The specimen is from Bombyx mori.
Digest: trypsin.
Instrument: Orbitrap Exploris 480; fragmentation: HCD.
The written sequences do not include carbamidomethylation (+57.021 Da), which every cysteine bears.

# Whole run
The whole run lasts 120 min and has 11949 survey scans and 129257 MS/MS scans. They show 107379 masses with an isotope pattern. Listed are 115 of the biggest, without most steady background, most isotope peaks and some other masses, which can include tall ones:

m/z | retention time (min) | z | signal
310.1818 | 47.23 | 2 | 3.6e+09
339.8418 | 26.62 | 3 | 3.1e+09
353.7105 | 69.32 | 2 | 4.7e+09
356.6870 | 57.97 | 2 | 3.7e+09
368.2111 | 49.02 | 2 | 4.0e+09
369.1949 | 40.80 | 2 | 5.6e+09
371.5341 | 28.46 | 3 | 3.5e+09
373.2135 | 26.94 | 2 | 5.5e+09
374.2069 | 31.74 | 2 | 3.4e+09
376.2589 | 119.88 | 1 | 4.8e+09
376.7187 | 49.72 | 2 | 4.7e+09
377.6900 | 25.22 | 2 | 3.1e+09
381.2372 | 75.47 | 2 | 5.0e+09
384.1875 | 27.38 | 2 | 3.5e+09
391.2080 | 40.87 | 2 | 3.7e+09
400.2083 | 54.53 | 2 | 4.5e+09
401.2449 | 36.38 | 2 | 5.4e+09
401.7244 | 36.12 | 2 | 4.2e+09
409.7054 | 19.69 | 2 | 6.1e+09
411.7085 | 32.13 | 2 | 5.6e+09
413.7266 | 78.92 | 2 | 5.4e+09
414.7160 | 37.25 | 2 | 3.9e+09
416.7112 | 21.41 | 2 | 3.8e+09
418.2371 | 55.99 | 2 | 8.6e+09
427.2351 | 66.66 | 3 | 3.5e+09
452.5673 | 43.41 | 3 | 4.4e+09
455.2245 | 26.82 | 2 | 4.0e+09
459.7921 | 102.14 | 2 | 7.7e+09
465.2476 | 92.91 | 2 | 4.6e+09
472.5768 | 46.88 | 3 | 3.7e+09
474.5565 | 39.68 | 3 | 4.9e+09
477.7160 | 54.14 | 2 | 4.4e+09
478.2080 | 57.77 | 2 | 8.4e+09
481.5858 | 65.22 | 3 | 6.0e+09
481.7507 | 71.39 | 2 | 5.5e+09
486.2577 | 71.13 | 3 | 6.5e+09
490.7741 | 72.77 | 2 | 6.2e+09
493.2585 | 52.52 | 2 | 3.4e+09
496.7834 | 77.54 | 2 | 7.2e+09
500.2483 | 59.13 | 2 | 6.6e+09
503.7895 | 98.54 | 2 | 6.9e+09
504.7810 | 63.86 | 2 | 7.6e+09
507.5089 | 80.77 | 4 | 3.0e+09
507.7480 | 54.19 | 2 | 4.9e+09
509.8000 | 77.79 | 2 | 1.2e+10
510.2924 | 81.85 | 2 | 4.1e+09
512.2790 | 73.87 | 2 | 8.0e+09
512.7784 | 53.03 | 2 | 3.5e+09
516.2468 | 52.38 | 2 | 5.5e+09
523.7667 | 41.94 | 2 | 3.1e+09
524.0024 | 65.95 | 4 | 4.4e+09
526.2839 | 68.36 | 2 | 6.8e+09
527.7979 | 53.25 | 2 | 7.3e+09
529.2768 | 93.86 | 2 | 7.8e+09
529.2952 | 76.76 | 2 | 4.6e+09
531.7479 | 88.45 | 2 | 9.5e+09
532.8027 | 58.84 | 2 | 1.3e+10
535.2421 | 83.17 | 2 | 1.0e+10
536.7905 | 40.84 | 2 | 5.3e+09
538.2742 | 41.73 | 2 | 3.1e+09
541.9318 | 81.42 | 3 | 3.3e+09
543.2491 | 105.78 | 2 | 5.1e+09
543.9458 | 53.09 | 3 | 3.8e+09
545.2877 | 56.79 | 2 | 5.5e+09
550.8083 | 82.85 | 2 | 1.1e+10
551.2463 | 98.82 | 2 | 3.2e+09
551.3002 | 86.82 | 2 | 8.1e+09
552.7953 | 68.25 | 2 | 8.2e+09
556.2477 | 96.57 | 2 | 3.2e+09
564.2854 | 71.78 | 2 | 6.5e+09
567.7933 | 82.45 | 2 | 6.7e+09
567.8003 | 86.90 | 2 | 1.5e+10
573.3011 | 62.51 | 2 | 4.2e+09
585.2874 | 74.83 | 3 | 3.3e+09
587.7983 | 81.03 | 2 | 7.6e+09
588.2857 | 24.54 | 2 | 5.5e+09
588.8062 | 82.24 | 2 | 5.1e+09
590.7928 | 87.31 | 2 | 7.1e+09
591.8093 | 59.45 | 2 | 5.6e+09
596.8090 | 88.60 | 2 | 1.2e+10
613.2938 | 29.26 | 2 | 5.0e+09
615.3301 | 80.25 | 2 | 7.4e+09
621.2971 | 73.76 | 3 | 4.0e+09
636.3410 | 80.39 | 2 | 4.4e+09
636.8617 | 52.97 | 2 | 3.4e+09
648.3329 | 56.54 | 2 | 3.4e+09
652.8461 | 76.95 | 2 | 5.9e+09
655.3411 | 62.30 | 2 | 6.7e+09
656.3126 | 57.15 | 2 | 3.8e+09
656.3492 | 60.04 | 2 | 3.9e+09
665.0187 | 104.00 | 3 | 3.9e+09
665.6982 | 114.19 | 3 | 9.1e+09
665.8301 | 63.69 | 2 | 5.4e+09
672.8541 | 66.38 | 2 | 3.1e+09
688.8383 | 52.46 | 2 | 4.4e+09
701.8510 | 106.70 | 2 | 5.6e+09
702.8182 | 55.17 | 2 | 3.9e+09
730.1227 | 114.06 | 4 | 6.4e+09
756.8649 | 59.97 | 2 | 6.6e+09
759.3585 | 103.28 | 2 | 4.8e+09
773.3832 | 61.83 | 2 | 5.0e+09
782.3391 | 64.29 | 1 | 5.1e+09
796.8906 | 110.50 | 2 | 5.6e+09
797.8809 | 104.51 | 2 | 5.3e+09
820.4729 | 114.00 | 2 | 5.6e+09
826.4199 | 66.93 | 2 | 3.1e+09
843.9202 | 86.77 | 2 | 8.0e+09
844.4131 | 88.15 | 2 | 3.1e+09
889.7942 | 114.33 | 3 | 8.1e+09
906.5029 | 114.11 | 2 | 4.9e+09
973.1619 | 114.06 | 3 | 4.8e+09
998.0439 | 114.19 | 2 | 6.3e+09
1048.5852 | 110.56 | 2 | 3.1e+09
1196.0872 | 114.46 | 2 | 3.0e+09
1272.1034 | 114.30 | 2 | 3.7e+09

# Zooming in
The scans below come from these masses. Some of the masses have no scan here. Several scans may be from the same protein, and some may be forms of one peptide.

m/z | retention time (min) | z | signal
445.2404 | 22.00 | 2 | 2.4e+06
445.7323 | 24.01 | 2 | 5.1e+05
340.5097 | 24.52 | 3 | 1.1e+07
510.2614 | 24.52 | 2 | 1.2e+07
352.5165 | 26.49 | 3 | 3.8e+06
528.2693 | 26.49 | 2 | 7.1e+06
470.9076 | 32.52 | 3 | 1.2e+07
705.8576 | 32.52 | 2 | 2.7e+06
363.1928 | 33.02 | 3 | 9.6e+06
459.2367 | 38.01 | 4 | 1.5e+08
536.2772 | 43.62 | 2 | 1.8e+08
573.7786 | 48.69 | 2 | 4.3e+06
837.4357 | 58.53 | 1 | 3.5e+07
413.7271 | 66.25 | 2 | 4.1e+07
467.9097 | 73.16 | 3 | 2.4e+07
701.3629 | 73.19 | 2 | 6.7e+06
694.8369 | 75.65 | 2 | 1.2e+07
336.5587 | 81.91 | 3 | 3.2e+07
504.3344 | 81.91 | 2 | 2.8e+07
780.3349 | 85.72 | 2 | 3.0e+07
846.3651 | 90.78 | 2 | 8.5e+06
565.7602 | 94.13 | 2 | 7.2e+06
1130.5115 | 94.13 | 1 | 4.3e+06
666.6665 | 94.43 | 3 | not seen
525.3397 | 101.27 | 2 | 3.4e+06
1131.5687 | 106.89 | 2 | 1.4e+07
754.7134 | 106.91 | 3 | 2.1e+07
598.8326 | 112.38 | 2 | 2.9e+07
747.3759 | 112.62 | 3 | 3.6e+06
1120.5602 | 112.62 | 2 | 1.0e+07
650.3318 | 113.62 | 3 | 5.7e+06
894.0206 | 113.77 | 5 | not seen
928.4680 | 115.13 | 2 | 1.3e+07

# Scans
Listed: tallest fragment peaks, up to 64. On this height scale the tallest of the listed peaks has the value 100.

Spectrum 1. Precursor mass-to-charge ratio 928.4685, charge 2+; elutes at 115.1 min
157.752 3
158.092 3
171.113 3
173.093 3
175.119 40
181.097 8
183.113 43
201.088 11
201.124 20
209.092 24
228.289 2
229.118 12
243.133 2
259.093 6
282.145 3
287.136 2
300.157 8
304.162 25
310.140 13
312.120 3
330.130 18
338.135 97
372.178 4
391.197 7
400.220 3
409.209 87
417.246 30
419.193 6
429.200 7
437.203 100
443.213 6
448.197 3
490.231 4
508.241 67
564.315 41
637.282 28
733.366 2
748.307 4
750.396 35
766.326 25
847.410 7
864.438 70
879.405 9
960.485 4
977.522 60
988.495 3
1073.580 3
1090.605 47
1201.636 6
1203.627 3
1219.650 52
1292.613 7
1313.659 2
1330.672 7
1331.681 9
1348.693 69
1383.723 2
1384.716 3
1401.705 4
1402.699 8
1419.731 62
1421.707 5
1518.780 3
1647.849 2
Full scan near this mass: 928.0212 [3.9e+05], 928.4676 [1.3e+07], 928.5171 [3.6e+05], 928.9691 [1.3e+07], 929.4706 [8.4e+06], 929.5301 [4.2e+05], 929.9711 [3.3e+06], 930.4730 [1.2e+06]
Marked peaks: 158.09 y1-NH3, 171.11 internal VA, 173.09 internal AE-CO, 175.12 y1, 181.10 a2, 201.09 internal AE, 201.12 internal EV-CO, 209.09 b2, 229.12 internal EV, 243.13 internal EL, 259.09 internal EE, 282.15 internal EVA-H2O, 287.14 y2-NH3, 300.16 internal EVA, 304.16 y2, 310.14 a3, 312.12 internal AEE-H2O, 330.13 internal AEE, 338.14 b3, 372.18 internal EEL, 400.22 y3-NH3, 409.21 a4, 417.25 y3, 419.19 b4-H2O, 429.20 internal EVAE, 437.20 b4, 443.21 internal AEEL, 448.20 internal NWF, 490.23 b5-H2O, 508.24 b5, 564.32 y4, 637.28 b6, 733.37 y5-NH3, 750.40 y5, 766.33 b7, 847.41 y6-NH3, 864.44 y6, 879.41 b8, 977.52 y7, 1073.58 y8-NH3, 1090.61 y8, 1201.64 y9-H2O, 1219.65 y9, 1292.61 b11, 1330.67 y10-H2O, 1331.68 y10-H2O iso1, 1348.69 y10, 1401.71 y11-H2O, 1402.70 y11-NH3, 1419.73 y11, 1647.85 y13
Peptide: [-17.0265]-QPEVAEELLNWFLER (confidence 99%)
Source protein: Clathrin heavy chain (100233163, A0A8R2GAS2)

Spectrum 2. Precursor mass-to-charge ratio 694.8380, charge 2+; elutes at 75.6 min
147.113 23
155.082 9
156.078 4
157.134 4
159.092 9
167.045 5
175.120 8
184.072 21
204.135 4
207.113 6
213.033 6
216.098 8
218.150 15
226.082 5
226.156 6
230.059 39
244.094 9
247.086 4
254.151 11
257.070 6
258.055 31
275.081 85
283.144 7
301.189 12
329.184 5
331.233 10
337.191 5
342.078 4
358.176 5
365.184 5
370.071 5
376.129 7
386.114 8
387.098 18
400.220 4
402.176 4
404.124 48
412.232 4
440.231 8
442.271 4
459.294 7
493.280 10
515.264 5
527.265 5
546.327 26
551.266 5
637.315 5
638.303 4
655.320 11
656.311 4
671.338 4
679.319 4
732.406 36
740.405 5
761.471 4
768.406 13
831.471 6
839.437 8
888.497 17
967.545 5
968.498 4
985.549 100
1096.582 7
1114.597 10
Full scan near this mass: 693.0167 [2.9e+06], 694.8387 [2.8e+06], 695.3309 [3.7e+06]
Marked peaks: 147.11 y1, 155.08 internal PG, 159.09 W immonium, 216.10 internal SQ, 218.15 y2, 226.08 internal NE-H2O, 244.09 internal NE, 247.09 a2, 254.15 internal PGV, 257.07 b2-H2O, 258.06 b2-NH3, 275.08 b2, 329.18 internal SQL, 331.23 y3, 376.13 a3, 386.11 b3-H2O, 387.10 b3-NH3, 400.22 internal SQLA, 402.18 internal WSQ, 404.12 b3, 440.23 internal PGVW, 442.27 y4-NH3, 459.29 y4, 493.28 y9^2, 515.26 internal WSQL, 527.27 internal PGVWS, 546.33 y5, 655.32 internal PGVWSQ, 732.41 y6, 831.47 y7, 888.50 y8, 967.55 y9-H2O, 985.55 y9, 1096.58 y10-H2O, 1114.60 y10
Peptide: CNEPGVWSQLAK (confidence 99%)
Source protein: Clathrin heavy chain (100233163, A0A8R2GAS2)

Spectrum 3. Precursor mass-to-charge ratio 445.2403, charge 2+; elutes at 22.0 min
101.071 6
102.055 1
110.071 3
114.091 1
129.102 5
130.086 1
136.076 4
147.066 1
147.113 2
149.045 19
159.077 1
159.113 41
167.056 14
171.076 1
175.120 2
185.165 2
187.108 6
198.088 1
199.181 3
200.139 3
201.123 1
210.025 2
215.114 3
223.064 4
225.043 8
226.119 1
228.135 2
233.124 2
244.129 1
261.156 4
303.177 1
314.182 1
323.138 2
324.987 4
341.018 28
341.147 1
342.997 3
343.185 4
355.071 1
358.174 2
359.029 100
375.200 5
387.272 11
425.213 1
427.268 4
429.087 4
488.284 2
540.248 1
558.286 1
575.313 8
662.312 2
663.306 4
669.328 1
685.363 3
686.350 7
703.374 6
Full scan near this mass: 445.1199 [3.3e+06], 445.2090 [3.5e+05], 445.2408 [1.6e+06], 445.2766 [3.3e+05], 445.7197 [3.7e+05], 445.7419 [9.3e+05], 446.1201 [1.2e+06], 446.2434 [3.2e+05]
Marked peaks: 101.07 Q immonium, 129.10 y1-H2O, 130.09 y1-NH3, 147.11 y1, 159.11 a2, 187.11 b2, 244.13 y2-NH3, 261.16 y2, 343.19 y6-H2O^2, 358.17 y3-NH3, 375.20 y3, 488.28 y4, 558.29 y5-NH3, 575.31 y5, 685.36 y6-H2O, 686.35 y6-NH3, 703.37 y6
Peptide: SVQSLNNK (confidence 99%)
Source protein: Clathrin heavy chain (100233163, A0A8R2GAS2)

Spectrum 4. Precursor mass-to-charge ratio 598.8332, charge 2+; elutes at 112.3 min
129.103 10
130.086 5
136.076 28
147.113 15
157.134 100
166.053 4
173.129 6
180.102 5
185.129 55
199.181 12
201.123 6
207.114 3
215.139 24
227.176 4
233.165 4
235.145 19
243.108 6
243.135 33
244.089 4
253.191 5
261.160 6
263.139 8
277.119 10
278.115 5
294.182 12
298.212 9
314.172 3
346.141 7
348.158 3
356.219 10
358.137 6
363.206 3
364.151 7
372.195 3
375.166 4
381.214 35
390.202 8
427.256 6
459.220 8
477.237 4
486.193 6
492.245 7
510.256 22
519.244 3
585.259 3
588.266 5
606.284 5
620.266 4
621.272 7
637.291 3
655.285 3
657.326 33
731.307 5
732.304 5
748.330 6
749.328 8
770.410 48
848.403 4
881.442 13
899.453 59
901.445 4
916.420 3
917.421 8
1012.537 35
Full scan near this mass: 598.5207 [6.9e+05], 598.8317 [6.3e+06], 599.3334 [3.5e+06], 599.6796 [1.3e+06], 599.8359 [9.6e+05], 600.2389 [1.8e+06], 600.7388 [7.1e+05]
Marked peaks: 129.10 y1-H2O, 130.09 y1-NH3, 147.11 y1, 157.13 a2, 185.13 b2, 199.18 internal LI-CO, 215.14 internal IE-CO, 227.18 internal LI, 233.17 internal LF-CO, 243.14 internal IE, 261.16 internal LF, 277.12 internal FE, 294.18 y2, 298.21 b3, 346.14 internal FES-H2O, 356.22 internal LIE, 363.21 y3-H2O, 364.15 internal FES, 372.20 internal ELF-H2O, 381.21 y3, 390.20 internal ELF, 427.26 b4, 477.24 internal LFES, 492.25 y4-H2O, 510.26 y4, 519.24 internal ELFE, 657.33 y5, 770.41 y6, 881.44 y7-H2O, 899.45 y7, 1012.54 y8
Peptide: ALIELFESFK (confidence 99%)
Source protein: Clathrin heavy chain (100233163, A0A8R2GAS2)

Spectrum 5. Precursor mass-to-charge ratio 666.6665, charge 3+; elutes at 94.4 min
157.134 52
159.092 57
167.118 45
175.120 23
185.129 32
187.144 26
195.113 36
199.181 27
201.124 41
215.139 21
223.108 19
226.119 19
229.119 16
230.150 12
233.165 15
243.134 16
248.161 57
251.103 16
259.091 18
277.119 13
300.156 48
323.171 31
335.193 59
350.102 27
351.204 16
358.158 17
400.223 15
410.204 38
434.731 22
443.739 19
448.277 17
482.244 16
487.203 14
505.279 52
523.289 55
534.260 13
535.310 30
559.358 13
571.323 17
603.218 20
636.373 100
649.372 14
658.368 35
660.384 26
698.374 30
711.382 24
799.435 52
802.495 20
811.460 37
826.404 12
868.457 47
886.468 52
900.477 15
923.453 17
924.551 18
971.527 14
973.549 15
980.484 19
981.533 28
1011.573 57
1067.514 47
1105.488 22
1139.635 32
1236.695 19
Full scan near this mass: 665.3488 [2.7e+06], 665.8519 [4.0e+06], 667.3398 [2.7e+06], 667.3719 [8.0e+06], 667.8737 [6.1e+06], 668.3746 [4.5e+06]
Marked peaks: 157.13 a2, 167.12 b2-H2O, 185.13 b2, 300.16 b3, 534.26 y10^2, 711.38 y6, 826.40 y7, 923.45 y8, 980.48 y9, 1067.51 y10
Peptide: LADLEEFISGPN[+0.9840]HADIQK (confidence 85%)
Source protein: Clathrin heavy chain (100233163, A0A8R2GAS2)

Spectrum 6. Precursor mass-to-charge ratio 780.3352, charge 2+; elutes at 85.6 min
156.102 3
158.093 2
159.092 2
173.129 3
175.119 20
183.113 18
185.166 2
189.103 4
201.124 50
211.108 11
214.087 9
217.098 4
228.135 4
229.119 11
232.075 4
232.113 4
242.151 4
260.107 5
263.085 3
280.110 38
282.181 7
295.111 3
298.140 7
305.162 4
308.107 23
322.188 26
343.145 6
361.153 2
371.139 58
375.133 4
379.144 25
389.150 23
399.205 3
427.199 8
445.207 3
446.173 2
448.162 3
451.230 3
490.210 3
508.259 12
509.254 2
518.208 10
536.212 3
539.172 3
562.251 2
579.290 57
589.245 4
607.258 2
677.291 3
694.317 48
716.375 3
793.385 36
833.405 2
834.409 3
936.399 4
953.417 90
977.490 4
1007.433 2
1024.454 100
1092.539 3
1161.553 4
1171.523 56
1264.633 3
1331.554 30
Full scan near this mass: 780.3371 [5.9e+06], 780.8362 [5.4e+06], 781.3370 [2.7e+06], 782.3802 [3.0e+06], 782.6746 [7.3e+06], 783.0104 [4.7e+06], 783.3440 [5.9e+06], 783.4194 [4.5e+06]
Marked peaks: 158.09 y1-NH3, 175.12 y1, 201.12 a2, 211.11 b2-H2O, 229.12 b2, 232.08 internal AC, 232.11 internal VC-CO, 260.11 internal VC, 280.11 internal CF-CO, 305.16 y2-NH3, 308.11 internal CF, 322.19 y2, 361.15 a3, 371.14 b3-H2O, 375.13 internal CVD, 379.14 internal CFA, 389.15 b3, 446.17 internal ACVD, 451.23 y3, 518.21 b4-H2O, 539.17 internal CFAC, 579.29 y5, 589.25 b5-H2O, 607.26 b5, 677.29 y6-NH3, 694.32 y6, 793.39 y7, 953.42 y8, 1007.43 y9-NH3, 1024.45 y9, 1171.52 y10, 1331.55 y11
Peptide: EVCFACVDAGEFR (confidence 99%)
Source protein: Clathrin heavy chain (100233163, A0A8R2GAS2)

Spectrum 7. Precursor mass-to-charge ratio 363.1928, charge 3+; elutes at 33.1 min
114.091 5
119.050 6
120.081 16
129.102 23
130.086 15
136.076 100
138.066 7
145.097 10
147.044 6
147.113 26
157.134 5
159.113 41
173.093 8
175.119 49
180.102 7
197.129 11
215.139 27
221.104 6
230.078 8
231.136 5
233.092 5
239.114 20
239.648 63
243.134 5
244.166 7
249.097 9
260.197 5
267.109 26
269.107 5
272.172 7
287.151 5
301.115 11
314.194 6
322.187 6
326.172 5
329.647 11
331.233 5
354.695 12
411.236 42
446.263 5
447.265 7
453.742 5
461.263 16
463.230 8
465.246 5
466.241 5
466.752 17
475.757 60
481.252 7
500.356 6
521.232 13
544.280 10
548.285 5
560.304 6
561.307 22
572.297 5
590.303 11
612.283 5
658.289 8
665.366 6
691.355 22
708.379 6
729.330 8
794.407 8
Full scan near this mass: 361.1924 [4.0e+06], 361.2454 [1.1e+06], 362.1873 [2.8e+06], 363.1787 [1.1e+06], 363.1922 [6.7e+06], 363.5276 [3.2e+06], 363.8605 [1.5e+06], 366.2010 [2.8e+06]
Marked peaks: 120.08 F immonium, 175.12 y1, 197.13 internal LT-H2O, 215.14 internal LT, 231.14 y3-NH3^2, 239.11 a2, 239.65 y3^2, 243.13 internal EL, 249.10 b2-H2O, 267.11 b2, 314.19 y2-NH3, 354.70 y5^2, 411.24 y6^2, 461.26 y3-NH3, 463.23 b4-H2O, 466.75 y7-H2O^2, 475.76 y7^2, 590.30 y4-NH3, 691.36 y5-NH3, 708.38 y5
Peptide: HELTEFRR (confidence 99%)
Source protein: Clathrin heavy chain (100233163, A0A8R2GAS2)

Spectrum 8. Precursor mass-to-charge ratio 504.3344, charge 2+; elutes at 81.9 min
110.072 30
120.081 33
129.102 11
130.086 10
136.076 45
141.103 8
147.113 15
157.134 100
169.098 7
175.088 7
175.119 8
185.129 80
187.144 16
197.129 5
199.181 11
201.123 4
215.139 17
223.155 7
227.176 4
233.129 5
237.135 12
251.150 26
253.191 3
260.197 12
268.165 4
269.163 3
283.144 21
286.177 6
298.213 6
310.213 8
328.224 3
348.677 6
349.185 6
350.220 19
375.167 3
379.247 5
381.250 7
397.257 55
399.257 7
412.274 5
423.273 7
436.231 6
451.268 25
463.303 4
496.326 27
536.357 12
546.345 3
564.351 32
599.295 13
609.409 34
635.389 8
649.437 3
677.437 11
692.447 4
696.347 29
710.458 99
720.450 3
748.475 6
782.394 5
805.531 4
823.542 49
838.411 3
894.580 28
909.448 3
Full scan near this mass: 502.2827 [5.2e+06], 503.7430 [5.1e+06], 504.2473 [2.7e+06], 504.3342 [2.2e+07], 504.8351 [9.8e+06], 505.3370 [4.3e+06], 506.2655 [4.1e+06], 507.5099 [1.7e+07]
Marked peaks: 110.07 H immonium, 129.10 y1-H2O, 130.09 y1-NH3, 147.11 y1, 157.13 a2, 185.13 b2, 187.14 internal IT-CO, 197.13 internal IT-H2O, 215.14 internal IT, 223.16 internal HL-CO, 237.14 internal VH, 251.15 internal HL, 260.20 y2, 268.17 internal AIT-H2O, 286.18 internal AIT, 298.21 b3, 310.21 internal ITL-H2O, 328.22 internal ITL, 350.22 internal LVH, 379.25 y3-H2O, 381.25 b4-H2O, 397.26 y3, 399.26 b4, 412.27 y7^2, 451.27 internal TLVH, 463.30 internal LVHL, 496.33 y4, 609.41 y5, 692.45 y6-H2O, 710.46 y6, 748.48 b7, 805.53 y7-H2O, 823.54 y7, 894.58 y8
Peptide: LAITLVHLK (confidence 99%)
Source protein: Clathrin heavy chain (100233163, A0A8R2GAS2)

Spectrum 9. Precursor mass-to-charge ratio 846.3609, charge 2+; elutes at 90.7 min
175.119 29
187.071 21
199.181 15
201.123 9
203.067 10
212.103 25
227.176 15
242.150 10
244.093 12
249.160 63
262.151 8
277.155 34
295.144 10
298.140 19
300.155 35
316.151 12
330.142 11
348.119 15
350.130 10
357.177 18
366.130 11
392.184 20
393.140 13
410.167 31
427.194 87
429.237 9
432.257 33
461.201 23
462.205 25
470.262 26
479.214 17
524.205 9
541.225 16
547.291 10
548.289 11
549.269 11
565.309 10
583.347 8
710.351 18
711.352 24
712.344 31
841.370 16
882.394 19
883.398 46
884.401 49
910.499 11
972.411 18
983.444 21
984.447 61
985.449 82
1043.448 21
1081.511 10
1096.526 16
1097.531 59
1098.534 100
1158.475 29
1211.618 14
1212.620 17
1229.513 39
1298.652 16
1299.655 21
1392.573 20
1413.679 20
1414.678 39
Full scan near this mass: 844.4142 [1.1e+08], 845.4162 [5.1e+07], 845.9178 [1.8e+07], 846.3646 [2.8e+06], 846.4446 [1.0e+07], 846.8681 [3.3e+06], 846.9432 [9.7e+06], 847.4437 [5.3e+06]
Marked peaks: 175.12 y1, 187.07 b2, 262.15 y2, 300.16 b3, 461.20 y4-NH3, 841.37 y7, 972.41 y8, 1043.45 y9, 1158.48 y10, 1229.51 y11, 1392.57 y12
Peptide: DALYADAMEYASESR (confidence 99%)
Source protein: Clathrin heavy chain (100233163, A0A8R2GAS2)

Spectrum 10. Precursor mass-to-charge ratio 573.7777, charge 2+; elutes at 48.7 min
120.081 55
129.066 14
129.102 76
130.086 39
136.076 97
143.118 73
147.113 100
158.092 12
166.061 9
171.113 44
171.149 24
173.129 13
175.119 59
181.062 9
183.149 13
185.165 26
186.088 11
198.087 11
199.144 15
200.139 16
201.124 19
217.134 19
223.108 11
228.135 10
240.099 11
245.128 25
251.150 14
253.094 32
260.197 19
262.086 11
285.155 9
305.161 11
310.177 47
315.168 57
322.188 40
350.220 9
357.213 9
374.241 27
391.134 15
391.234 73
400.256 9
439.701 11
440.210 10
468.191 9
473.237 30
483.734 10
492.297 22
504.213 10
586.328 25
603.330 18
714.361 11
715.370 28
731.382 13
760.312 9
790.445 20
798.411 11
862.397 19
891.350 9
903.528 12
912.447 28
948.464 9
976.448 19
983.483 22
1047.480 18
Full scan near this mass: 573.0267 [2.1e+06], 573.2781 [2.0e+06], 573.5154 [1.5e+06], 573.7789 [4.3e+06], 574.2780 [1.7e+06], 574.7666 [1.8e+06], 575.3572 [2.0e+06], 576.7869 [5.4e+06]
Marked peaks: 129.10 y1-H2O, 130.09 y1-NH3, 136.08 Y immonium, 143.12 a2, 147.11 y1, 171.11 b2, 285.16 b3, 310.18 y2, 473.24 y3, 504.21 internal NM[+15.9949]EL, 586.33 y4, 715.37 y5, 862.40 y6, 912.45 y7-CH4SO, 976.45 y7, 983.48 y8-CH4SO, 1047.48 y8
Peptide: VANM[+15.9949]ELYYK (confidence 99%)
Source protein: Clathrin heavy chain (100233163, A0A8R2GAS2)

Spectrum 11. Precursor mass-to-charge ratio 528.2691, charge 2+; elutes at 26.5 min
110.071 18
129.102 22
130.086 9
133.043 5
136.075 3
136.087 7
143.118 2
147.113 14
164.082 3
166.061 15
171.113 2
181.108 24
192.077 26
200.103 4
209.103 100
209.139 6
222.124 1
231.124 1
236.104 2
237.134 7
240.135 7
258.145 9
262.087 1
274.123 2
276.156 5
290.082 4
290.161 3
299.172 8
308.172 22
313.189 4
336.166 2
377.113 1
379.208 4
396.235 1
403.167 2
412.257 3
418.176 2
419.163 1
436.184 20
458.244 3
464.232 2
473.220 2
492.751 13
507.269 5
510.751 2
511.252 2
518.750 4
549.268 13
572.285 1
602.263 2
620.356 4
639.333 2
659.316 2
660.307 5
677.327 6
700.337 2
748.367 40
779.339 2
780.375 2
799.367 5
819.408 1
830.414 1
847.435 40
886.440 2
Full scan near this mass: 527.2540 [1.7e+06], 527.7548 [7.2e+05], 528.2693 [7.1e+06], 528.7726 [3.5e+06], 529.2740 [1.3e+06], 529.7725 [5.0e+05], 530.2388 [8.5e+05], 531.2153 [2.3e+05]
Marked peaks: 110.07 H immonium, 129.10 y1-H2O, 130.09 y1-NH3, 133.04 C(cam) immonium, 143.12 internal VA-CO, 147.11 y1, 171.11 internal VA, 181.11 a2, 200.10 internal AQ, 209.10 b2, 209.14 internal HV-CO, 237.13 internal HV, 258.15 y2-H2O, 262.09 internal CE-CO, 274.12 internal LC, 276.16 y2, 290.08 internal CE, 290.16 b3-H2O, 299.17 internal VAQ, 308.17 b3, 313.19 internal AQL, 379.21 b4, 403.17 internal LCE, 412.26 internal VAQL, 418.18 y3-H2O, 419.16 y3-NH3, 436.18 y3, 473.22 internal AQLC, 492.75 y8^2, 507.27 b5, 549.27 y4, 620.36 b6, 659.32 y5-H2O, 660.31 y5-NH3, 677.33 y5, 748.37 y6, 780.38 b7, 830.41 y7-NH3, 847.44 y7
Peptide: AHVAQLCEK (confidence 99%)
Source protein: Clathrin heavy chain (100233163, A0A8R2GAS2)

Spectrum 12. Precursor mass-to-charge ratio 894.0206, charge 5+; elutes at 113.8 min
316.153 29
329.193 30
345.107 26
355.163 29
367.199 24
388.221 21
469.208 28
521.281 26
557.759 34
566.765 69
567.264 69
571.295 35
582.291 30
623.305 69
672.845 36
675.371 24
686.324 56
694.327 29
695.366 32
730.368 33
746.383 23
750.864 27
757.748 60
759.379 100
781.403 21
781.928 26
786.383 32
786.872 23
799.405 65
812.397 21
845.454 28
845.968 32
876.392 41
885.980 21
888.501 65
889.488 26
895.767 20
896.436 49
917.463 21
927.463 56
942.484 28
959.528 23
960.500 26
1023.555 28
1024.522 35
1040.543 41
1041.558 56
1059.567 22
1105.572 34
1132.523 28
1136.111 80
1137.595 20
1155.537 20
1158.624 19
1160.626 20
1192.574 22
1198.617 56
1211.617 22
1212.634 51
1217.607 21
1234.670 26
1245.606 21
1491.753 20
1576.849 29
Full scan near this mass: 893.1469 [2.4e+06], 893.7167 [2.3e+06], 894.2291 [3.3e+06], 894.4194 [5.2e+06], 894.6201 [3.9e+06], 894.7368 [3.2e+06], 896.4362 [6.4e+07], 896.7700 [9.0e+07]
Marked peaks: 557.76 b10-H2O^2, 566.77 b10^2, 567.26 b10^2 iso1, 623.31 b11^2, 672.85 b12^2, 694.33 y11^2, 730.37 b7, 746.38 b13^2, 750.86 y12^2, 759.38 y6, 786.38 y13^2, 896.44 y7, 1024.52 y8, 1132.52 b10, 1155.54 y9, 1217.61 a11, 1245.61 b11, 1491.75 b13
Peptide: AAEHAHLWSELVFLYDKYEEYDNAALTMMQHPTEAWR (confidence 90%)
Source protein: Clathrin heavy chain (100233163, A0A8R2GAS2)

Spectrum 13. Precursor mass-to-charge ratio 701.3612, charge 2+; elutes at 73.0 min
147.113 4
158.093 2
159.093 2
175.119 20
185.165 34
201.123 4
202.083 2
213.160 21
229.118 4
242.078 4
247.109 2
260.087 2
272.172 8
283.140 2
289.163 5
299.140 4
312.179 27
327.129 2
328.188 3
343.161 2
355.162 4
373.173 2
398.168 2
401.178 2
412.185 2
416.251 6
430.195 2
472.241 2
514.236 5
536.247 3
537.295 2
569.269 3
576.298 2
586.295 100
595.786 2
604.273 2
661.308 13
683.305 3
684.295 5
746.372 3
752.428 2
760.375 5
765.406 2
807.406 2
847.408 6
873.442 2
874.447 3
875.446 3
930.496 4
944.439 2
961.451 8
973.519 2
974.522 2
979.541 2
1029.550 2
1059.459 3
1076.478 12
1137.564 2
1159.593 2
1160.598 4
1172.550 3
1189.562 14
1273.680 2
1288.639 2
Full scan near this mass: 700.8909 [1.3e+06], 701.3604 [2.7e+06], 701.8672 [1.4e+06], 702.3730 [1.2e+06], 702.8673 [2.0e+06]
Marked peaks: 158.09 y1-NH3, 175.12 y1, 185.17 a2, 201.12 internal LD-CO, 202.08 internal NS, 213.16 b2, 229.12 internal LD, 312.18 y2, 328.19 internal VLD, 343.16 internal LDN, 430.20 internal LDNS, 514.24 y4, 661.31 y5, 760.38 y6, 847.41 y7, 961.45 y8, 1059.46 y9-NH3, 1076.48 y9, 1189.56 y10, 1288.64 y11
Peptide: IVLDNSVFSDHR (confidence 99%)
Source protein: Clathrin heavy chain (100233163, A0A8R2GAS2)

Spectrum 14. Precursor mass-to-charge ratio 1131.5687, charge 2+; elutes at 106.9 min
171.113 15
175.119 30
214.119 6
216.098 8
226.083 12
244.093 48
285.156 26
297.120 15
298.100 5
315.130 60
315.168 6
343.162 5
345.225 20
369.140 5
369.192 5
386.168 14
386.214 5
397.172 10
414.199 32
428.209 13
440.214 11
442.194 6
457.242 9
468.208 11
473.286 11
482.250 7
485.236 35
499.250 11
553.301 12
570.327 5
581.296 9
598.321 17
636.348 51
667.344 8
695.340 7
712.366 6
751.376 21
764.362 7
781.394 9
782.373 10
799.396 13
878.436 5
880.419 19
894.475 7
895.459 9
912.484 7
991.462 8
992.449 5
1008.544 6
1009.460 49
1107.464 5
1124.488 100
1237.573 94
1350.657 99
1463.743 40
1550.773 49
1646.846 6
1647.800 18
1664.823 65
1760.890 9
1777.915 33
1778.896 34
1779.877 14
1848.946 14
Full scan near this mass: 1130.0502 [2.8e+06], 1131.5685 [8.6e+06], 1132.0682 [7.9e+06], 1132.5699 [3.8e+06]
Marked peaks: 171.11 b2, 175.12 y1, 214.12 internal VN, 216.10 internal NE-CO, 226.08 internal NE-H2O, 244.09 internal NE, 285.16 b3, 297.12 internal NEA-H2O, 315.13 internal NEA, 315.17 internal LNS, 343.16 internal VNE, 345.23 y3, 397.17 b4-NH3, 414.20 b4, 457.24 a5, 468.21 b5-NH3, 473.29 y4, 485.24 b5, 570.33 a6, 581.30 b6-NH3, 598.32 b6, 636.35 y5, 695.34 b7-NH3, 712.37 b7, 751.38 y6, 782.37 b8-NH3, 799.40 b8, 880.42 y7, 894.48 b9-H2O, 895.46 b9-NH3, 912.48 b9, 1008.54 b10-NH3, 1009.46 y8, 1107.46 y9-NH3, 1124.49 y9, 1237.57 y10, 1350.66 y11, 1463.74 y12, 1550.77 y13, 1647.80 y14-NH3, 1664.82 y14, 1777.92 y15, 1848.95 y16
Peptide: AVNEALNSLLIDEEDYQGLR (confidence 99%)
Source protein: Clathrin heavy chain (100233163, A0A8R2GAS2)

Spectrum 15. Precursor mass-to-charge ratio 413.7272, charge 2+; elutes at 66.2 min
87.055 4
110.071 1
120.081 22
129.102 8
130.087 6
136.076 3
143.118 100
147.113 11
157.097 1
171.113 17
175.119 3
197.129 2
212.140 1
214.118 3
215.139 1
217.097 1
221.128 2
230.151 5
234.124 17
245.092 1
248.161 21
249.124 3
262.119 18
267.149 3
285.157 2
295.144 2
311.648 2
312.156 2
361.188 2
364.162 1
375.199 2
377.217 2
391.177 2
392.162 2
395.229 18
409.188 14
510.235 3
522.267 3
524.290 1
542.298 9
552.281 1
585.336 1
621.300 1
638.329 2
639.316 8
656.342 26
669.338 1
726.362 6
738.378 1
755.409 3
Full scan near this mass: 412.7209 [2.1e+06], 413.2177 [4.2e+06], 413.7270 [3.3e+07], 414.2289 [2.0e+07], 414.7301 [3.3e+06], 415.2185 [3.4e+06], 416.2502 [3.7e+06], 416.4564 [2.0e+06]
Marked peaks: 87.06 N immonium, 120.08 F immonium, 129.10 y1-H2O, 130.09 y1-NH3, 143.12 a2, 147.11 y1, 171.11 b2, 214.12 internal VN, 221.13 internal FT-CO, 230.15 y2-H2O, 234.12 internal NF-CO, 248.16 y2, 249.12 internal FT, 262.12 internal NF, 267.15 internal FF-CO, 285.16 b3, 295.14 internal FF, 361.19 internal VNF, 377.22 y3-H2O, 395.23 y3, 409.19 internal NFF, 510.24 internal NFFT, 524.29 y4-H2O, 542.30 y4, 638.33 y5-H2O, 639.32 y5-NH3, 656.34 y5, 738.38 y6-NH3, 755.41 y6
Peptide: AVNFFTK (confidence 99%)
Source protein: Clathrin heavy chain (100233163, A0A8R2GAS2)
Likely interfering peptide: VGFFAER, 2+, precursor 413.22. Ions: 157.10 b2, 175.12 y1, 375.20 y3, 522.27 y4, 669.34 y5, 726.36 y6

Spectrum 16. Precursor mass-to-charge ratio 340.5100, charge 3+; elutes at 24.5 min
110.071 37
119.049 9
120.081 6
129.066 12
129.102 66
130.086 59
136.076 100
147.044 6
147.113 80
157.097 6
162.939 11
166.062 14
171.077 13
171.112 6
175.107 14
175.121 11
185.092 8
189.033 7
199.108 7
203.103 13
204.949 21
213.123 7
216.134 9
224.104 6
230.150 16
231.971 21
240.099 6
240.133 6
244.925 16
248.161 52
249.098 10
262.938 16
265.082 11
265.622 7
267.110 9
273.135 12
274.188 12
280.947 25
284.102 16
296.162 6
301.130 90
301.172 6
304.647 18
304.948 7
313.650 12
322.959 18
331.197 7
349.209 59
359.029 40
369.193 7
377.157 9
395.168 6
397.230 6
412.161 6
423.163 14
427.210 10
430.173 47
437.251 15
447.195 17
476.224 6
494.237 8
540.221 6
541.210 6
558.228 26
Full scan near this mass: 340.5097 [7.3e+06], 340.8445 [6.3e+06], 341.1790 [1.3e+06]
Marked peaks: 110.07 H immonium, 129.10 y1-H2O, 130.09 y1-NH3, 136.08 Y immonium, 147.11 y1, 175.11 y3^2, 185.09 internal TT-H2O, 203.10 internal TT, 230.15 y2-H2O, 248.16 y2, 249.10 internal HE-H2O, 267.11 internal HE, 273.14 a2, 301.13 b2, 331.20 y3-H2O, 349.21 y3, 377.16 internal HEQ-H2O, 395.17 internal HEQ, 412.16 b3-H2O, 430.17 b3, 540.22 b4-H2O, 541.21 b4-NH3, 558.23 b4
Peptide: YHEQLTTK (confidence 99%)
Source protein: Clathrin heavy chain (100233163, A0A8R2GAS2)

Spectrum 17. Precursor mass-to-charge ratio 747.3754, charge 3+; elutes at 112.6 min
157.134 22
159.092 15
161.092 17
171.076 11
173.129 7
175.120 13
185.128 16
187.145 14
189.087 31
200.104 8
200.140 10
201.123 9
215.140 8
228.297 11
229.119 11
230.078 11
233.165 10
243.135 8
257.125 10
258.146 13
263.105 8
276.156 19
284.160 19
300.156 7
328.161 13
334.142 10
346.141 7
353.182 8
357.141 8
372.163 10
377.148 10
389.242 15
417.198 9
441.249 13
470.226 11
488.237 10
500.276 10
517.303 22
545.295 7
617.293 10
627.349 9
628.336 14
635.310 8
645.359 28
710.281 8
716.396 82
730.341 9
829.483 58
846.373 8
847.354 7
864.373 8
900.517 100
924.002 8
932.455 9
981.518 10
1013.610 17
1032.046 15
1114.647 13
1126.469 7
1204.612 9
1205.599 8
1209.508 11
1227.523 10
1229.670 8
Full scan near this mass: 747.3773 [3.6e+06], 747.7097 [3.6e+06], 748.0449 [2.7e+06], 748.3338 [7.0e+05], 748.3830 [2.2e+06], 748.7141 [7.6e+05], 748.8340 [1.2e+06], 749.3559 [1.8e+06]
Marked peaks: 157.13 internal IA-CO, 161.09 a2, 171.08 b2-H2O, 173.13 internal SI-CO, 185.13 internal IA, 187.15 internal TI-CO, 189.09 b2, 200.10 internal AQ, 201.12 internal SI, 215.14 internal TI, 229.12 internal ID, 230.08 internal DN, 243.14 internal LE, 257.13 internal QQ, 258.15 y2-H2O, 263.11 internal FD, 276.16 y2, 284.16 b3-H2O, 300.16 internal IDA, 328.16 internal AQQ, 334.14 internal DAF, 377.15 internal FDN, 389.24 y3, 417.20 b4, 441.25 internal LAQQ, 470.23 b5-H2O, 488.24 b5, 500.28 y4-NH3, 517.30 y4, 617.29 b6-H2O, 627.35 y5-H2O, 628.34 y5-NH3, 635.31 b6, 645.36 y5, 716.40 y6, 829.48 y7, 846.37 b8-H2O, 847.35 b8-NH3, 864.37 b8, 900.52 y8, 1013.61 y9, 1114.65 y10, 1126.47 b10, 1209.51 b11-H2O, 1227.52 b11, 1229.67 y11
Peptide: TSIDAFDNFDTIALAQQLEK (confidence 99%)
Source protein: Clathrin heavy chain (100233163, A0A8R2GAS2)

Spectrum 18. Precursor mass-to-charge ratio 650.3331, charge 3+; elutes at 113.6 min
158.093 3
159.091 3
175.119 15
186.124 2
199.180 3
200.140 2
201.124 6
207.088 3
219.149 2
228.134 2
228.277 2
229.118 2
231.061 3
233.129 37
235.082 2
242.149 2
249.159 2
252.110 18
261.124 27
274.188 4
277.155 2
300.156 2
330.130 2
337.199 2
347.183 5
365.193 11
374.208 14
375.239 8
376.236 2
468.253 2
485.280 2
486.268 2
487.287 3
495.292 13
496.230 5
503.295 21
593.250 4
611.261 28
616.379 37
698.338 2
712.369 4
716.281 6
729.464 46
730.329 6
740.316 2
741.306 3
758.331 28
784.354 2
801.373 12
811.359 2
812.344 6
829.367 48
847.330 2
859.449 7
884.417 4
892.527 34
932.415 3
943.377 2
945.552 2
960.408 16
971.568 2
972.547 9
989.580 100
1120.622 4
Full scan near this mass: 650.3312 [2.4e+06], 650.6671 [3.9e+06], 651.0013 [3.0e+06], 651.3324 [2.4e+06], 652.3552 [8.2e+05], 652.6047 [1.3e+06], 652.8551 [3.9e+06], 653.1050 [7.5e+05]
Marked peaks: 158.09 y1-NH3, 175.12 y1, 200.14 internal NI-CO, 201.12 internal TV, 228.13 internal NI, 233.13 internal PY-CO, 235.08 b2-NH3, 242.15 internal IQ, 249.16 internal YL-CO, 252.11 b2, 261.12 internal PY, 274.19 y2, 277.16 internal YL, 337.20 a3, 347.18 b3-H2O, 365.19 b3, 374.21 internal PYL, 375.24 y3, 485.28 y4-H2O, 486.27 y4-NH3, 495.29 y8^2, 496.23 b4, 503.30 y4, 593.25 b5-H2O, 611.26 b5, 616.38 y5, 729.46 y6, 740.32 b6-H2O, 741.31 b6-NH3, 758.33 b6, 801.37 a7, 811.36 b7-H2O, 812.34 b7-NH3, 829.37 b7, 892.53 y7, 932.42 a8, 943.38 b8-NH3, 960.41 b8, 971.57 y8-H2O, 972.55 y8-NH3, 989.58 y8, 1120.62 y9
Peptide: HNIMDFAMPYLIQTVR (confidence 99%)
Source protein: Clathrin heavy chain (100233163, A0A8R2GAS2)

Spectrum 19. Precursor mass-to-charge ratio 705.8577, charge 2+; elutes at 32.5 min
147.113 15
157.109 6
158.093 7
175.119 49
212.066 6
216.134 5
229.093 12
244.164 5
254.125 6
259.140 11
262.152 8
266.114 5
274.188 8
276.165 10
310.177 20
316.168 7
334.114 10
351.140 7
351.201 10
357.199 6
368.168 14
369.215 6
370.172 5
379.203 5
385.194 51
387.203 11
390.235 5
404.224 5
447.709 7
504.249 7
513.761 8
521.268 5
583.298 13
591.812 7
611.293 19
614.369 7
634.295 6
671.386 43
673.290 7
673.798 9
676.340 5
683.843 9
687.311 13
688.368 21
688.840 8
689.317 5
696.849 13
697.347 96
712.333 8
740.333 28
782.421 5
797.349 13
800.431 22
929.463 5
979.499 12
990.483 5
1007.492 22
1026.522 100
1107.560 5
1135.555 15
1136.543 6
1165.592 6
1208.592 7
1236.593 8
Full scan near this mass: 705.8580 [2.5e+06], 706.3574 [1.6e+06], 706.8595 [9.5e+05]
Marked peaks: 157.11 y1-H2O, 158.09 y1-NH3, 175.12 y1, 212.07 b2-NH3, 229.09 b2, 259.14 y2-NH3, 276.17 y2, 357.20 a3, 368.17 b3-NH3, 385.19 b3, 387.20 y3-NH3, 404.22 y3, 447.71 b8^2, 504.25 b9^2, 513.76 y9^2, 583.30 y10-NH3^2, 591.81 y10^2, 611.29 b5, 614.37 y5, 671.39 y6, 696.85 p-H2O^2, 697.35 p-NH3^2, 712.33 a6, 740.33 b6, 782.42 y7-H2O, 797.35 b7, 800.43 y7, 929.46 y8, 979.50 a9, 990.48 b9-NH3, 1007.49 b9, 1026.52 y9, 1107.56 a10, 1135.56 b10, 1165.59 y10-NH3, 1236.59 b11
Peptide: NNRPEEGPLQTR (confidence 99%)
Source protein: Clathrin heavy chain (100233163, A0A8R2GAS2)

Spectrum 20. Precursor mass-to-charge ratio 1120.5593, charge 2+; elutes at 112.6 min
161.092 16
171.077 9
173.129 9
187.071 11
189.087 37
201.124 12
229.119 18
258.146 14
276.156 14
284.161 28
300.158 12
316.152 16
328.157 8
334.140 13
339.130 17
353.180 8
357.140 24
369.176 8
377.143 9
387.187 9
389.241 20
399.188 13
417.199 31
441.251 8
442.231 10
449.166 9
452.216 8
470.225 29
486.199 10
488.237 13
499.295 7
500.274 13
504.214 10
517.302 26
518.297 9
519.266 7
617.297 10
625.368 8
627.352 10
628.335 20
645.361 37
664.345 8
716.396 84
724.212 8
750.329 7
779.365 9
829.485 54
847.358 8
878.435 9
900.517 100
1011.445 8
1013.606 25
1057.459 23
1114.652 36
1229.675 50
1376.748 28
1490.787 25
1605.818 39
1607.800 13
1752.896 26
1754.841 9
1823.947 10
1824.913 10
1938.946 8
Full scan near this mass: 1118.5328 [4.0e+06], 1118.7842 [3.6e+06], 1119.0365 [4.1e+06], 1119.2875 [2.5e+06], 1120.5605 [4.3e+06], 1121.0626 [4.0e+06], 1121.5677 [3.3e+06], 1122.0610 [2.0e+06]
Same neutral mass as scan 17, at another charge and at about the same time. Recurring here: that scan's y4, y5, y6, y7, y8, y9, y10 and y11.
Marked peaks: 161.09 a2, 171.08 b2-H2O, 173.13 internal SI-CO, 187.07 internal DA, 189.09 b2, 201.12 internal SI, 229.12 internal ID, 258.15 y2-H2O, 276.16 y2, 284.16 b3-H2O, 300.16 internal IDA, 316.15 internal SID, 334.14 internal DAF, 387.19 internal SIDA, 389.24 y3, 399.19 b4-H2O, 417.20 b4, 449.17 internal DAFD, 470.23 b5-H2O, 488.24 b5, 499.30 y4-H2O, 500.27 y4-NH3, 517.30 y4, 617.30 b6-H2O, 627.35 y5-H2O, 628.34 y5-NH3, 645.36 y5, 716.40 y6, 750.33 b7, 829.49 y7, 847.36 b8-NH3, 900.52 y8, 1011.45 b9, 1013.61 y9, 1114.65 y10, 1229.68 y11, 1376.75 y12, 1490.79 y13, 1605.82 y14, 1752.90 y15, 1938.95 y17
Peptide: TSIDAFDNFDTIALAQQLEK (confidence 99%)
Source protein: Clathrin heavy chain (100233163, A0A8R2GAS2)

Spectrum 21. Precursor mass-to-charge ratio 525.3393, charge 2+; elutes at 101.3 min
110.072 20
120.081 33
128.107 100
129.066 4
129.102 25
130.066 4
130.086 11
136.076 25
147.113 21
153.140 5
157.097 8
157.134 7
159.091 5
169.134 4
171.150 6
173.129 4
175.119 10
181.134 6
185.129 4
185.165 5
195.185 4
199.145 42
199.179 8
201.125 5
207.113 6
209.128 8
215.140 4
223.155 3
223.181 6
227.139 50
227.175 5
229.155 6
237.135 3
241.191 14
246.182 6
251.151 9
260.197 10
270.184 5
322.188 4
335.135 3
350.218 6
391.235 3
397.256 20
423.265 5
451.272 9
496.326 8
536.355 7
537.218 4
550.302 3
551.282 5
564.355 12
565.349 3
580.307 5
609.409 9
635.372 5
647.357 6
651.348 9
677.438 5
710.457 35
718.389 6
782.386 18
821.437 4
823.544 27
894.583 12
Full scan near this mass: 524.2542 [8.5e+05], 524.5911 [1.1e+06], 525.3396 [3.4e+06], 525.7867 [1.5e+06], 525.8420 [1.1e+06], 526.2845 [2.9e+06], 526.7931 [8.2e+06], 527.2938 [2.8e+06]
Against scan 8, the neutral mass is about 42.01 Da heavier. The peaks in common include scan 8's y1, y2, y3, y4, y5, y6, y7 and y8. Moved by the same mass: that scan's b2 to 227.14.
Marked peaks: 110.07 H immonium, 128.11 a1, 129.10 y1-H2O, 130.09 y1-NH3, 147.11 y1, 157.13 internal AI-CO, 185.13 internal AI, 199.15 a2, 209.13 b2-H2O, 215.14 internal IT, 223.16 internal HL-CO, 227.14 b2, 237.14 internal VH, 251.15 internal HL, 260.20 y2, 350.22 internal LVH, 397.26 y3, 423.27 b4-H2O, 496.33 y4, 609.41 y5, 710.46 y6, 823.54 y7, 894.58 y8
Peptide: [+42.0106]-LAITLVHLK (confidence 85%)
Source protein: Clathrin heavy chain (100233163, A0A8R2GAS2)

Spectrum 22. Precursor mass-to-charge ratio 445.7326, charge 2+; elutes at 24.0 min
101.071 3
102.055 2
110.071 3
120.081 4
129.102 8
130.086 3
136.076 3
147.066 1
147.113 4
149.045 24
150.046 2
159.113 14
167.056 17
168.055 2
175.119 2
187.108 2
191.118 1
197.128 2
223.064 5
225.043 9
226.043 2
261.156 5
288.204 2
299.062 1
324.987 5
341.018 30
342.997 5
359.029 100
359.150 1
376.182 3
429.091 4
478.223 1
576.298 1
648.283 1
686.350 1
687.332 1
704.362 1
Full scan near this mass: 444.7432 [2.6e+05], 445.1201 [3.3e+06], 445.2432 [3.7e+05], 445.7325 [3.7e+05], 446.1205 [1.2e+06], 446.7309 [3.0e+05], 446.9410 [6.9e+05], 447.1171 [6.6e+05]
Relative to scan 3, the neutral mass is about 0.98 Da heavier. The peaks in common include scan 3's b2, y1 and y2. Shifted by that mass: scan 3's y3 to 376.18, y5 to 576.30, y6 to 704.36.
Marked peaks: 101.07 Q immonium, 129.10 y1-H2O, 130.09 y1-NH3, 147.11 y1, 159.11 a2, 187.11 b2, 261.16 y2, 376.18 y3, 576.30 y5, 686.35 y6-H2O, 687.33 y6-NH3, 704.36 y6
Peptide: SVQSLN[+0.9840]NK (confidence 85%); or SVQSLNN[+0.9840]K (confidence 5%)
Source protein: Clathrin heavy chain (100233163, A0A8R2GAS2)

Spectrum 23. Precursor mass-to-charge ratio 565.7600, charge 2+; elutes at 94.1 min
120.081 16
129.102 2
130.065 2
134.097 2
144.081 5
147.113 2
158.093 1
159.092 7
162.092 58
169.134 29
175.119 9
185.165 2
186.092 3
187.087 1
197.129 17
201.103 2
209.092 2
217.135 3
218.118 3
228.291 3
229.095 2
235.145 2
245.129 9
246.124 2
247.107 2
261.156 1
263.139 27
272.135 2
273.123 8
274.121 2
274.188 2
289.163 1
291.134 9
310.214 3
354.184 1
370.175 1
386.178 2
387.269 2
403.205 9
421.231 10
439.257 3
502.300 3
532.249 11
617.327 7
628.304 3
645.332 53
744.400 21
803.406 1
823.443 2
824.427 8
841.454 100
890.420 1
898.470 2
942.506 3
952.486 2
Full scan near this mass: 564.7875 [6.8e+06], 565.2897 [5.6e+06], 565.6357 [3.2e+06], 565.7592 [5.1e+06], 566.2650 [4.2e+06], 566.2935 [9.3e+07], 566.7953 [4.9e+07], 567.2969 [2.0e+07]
Marked peaks: 158.09 y1-NH3, 159.09 W immonium, 175.12 y1, 274.19 y2, 387.27 y3, 502.30 y4, 617.33 y5, 803.41 y6
Peptide: [-17.0265]-QESWDDLVR (confidence 90%)
Source protein: Clathrin heavy chain (100233163, A0A8R2GAS2)

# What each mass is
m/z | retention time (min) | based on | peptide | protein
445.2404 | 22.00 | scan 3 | SVQSLNNK | Clathrin heavy chain (A0A8R2GAS2)
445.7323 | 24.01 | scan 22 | SVQSLN[+0.9840]NK (site uncertain) | Clathrin heavy chain (A0A8R2GAS2)
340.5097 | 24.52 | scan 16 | YHEQLTTK | Clathrin heavy chain (A0A8R2GAS2)
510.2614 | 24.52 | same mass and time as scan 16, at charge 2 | YHEQLTTK | Clathrin heavy chain (A0A8R2GAS2)
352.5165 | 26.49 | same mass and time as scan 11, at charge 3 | AHVAQLCEK | Clathrin heavy chain (A0A8R2GAS2)
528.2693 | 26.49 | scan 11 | AHVAQLCEK | Clathrin heavy chain (A0A8R2GAS2)
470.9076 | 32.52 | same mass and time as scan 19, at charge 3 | NNRPEEGPLQTR | Clathrin heavy chain (A0A8R2GAS2)
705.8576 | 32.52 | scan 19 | NNRPEEGPLQTR | Clathrin heavy chain (A0A8R2GAS2)
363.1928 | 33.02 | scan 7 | HELTEFRR | Clathrin heavy chain (A0A8R2GAS2)
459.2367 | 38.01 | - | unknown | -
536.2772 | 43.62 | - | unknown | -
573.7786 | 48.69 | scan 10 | VANM[+15.9949]ELYYK | Clathrin heavy chain (A0A8R2GAS2)
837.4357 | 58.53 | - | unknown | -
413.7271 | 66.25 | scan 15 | AVNFFTK | Clathrin heavy chain (A0A8R2GAS2)
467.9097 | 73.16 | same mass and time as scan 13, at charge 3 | IVLDNSVFSDHR | Clathrin heavy chain (A0A8R2GAS2)
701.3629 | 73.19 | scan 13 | IVLDNSVFSDHR | Clathrin heavy chain (A0A8R2GAS2)
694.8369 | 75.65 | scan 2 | CNEPGVWSQLAK | Clathrin heavy chain (A0A8R2GAS2)
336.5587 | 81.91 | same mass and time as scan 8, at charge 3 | LAITLVHLK | Clathrin heavy chain (A0A8R2GAS2)
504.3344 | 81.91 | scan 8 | LAITLVHLK | Clathrin heavy chain (A0A8R2GAS2)
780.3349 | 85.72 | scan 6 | EVCFACVDAGEFR | Clathrin heavy chain (A0A8R2GAS2)
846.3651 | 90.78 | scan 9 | DALYADAMEYASESR | Clathrin heavy chain (A0A8R2GAS2)
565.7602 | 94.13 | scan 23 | [-17.0265]-QESWDDLVR | Clathrin heavy chain (A0A8R2GAS2)
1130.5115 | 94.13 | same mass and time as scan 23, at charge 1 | [-17.0265]-QESWDDLVR | Clathrin heavy chain (A0A8R2GAS2)
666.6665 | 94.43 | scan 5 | LADLEEFISGPN[+0.9840]HADIQK | Clathrin heavy chain (A0A8R2GAS2)
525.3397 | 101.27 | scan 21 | [+42.0106]-LAITLVHLK | Clathrin heavy chain (A0A8R2GAS2)
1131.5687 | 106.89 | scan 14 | AVNEALNSLLIDEEDYQGLR | Clathrin heavy chain (A0A8R2GAS2)
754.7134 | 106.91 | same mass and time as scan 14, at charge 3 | AVNEALNSLLIDEEDYQGLR | Clathrin heavy chain (A0A8R2GAS2)
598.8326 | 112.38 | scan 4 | ALIELFESFK | Clathrin heavy chain (A0A8R2GAS2)
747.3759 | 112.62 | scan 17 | TSIDAFDNFDTIALAQQLEK | Clathrin heavy chain (A0A8R2GAS2)
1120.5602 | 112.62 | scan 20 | TSIDAFDNFDTIALAQQLEK | Clathrin heavy chain (A0A8R2GAS2)
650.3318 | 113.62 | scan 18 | HNIMDFAMPYLIQTVR | Clathrin heavy chain (A0A8R2GAS2)
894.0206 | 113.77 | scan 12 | AAEHAHLWSELVFLYDKYEEYDNAALTMMQHPTEAWR | Clathrin heavy chain (A0A8R2GAS2)
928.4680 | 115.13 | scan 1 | [-17.0265]-QPEVAEELLNWFLER | Clathrin heavy chain (A0A8R2GAS2)

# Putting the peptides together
- Scans 1, 2, 3, 4, 5, 6, 7, 8, 9, 10, 11, 12, 13, 14, 15, 16, 17, 18, 19, 20, 21, 22 and 23: 20 peptides of Clathrin heavy chain (100233163, A0A8R2GAS2). These scans cover residues 578-589, 617-625, 695-712, 1017-1028, 1108-1119, 1153-1161, 1189-1206, 1233-1241, 1261-1273, 1357-1393, 1404-1412, 1441-1447, 1460-1515, 1537-1566 and 1595-1610 of its 1681 residues.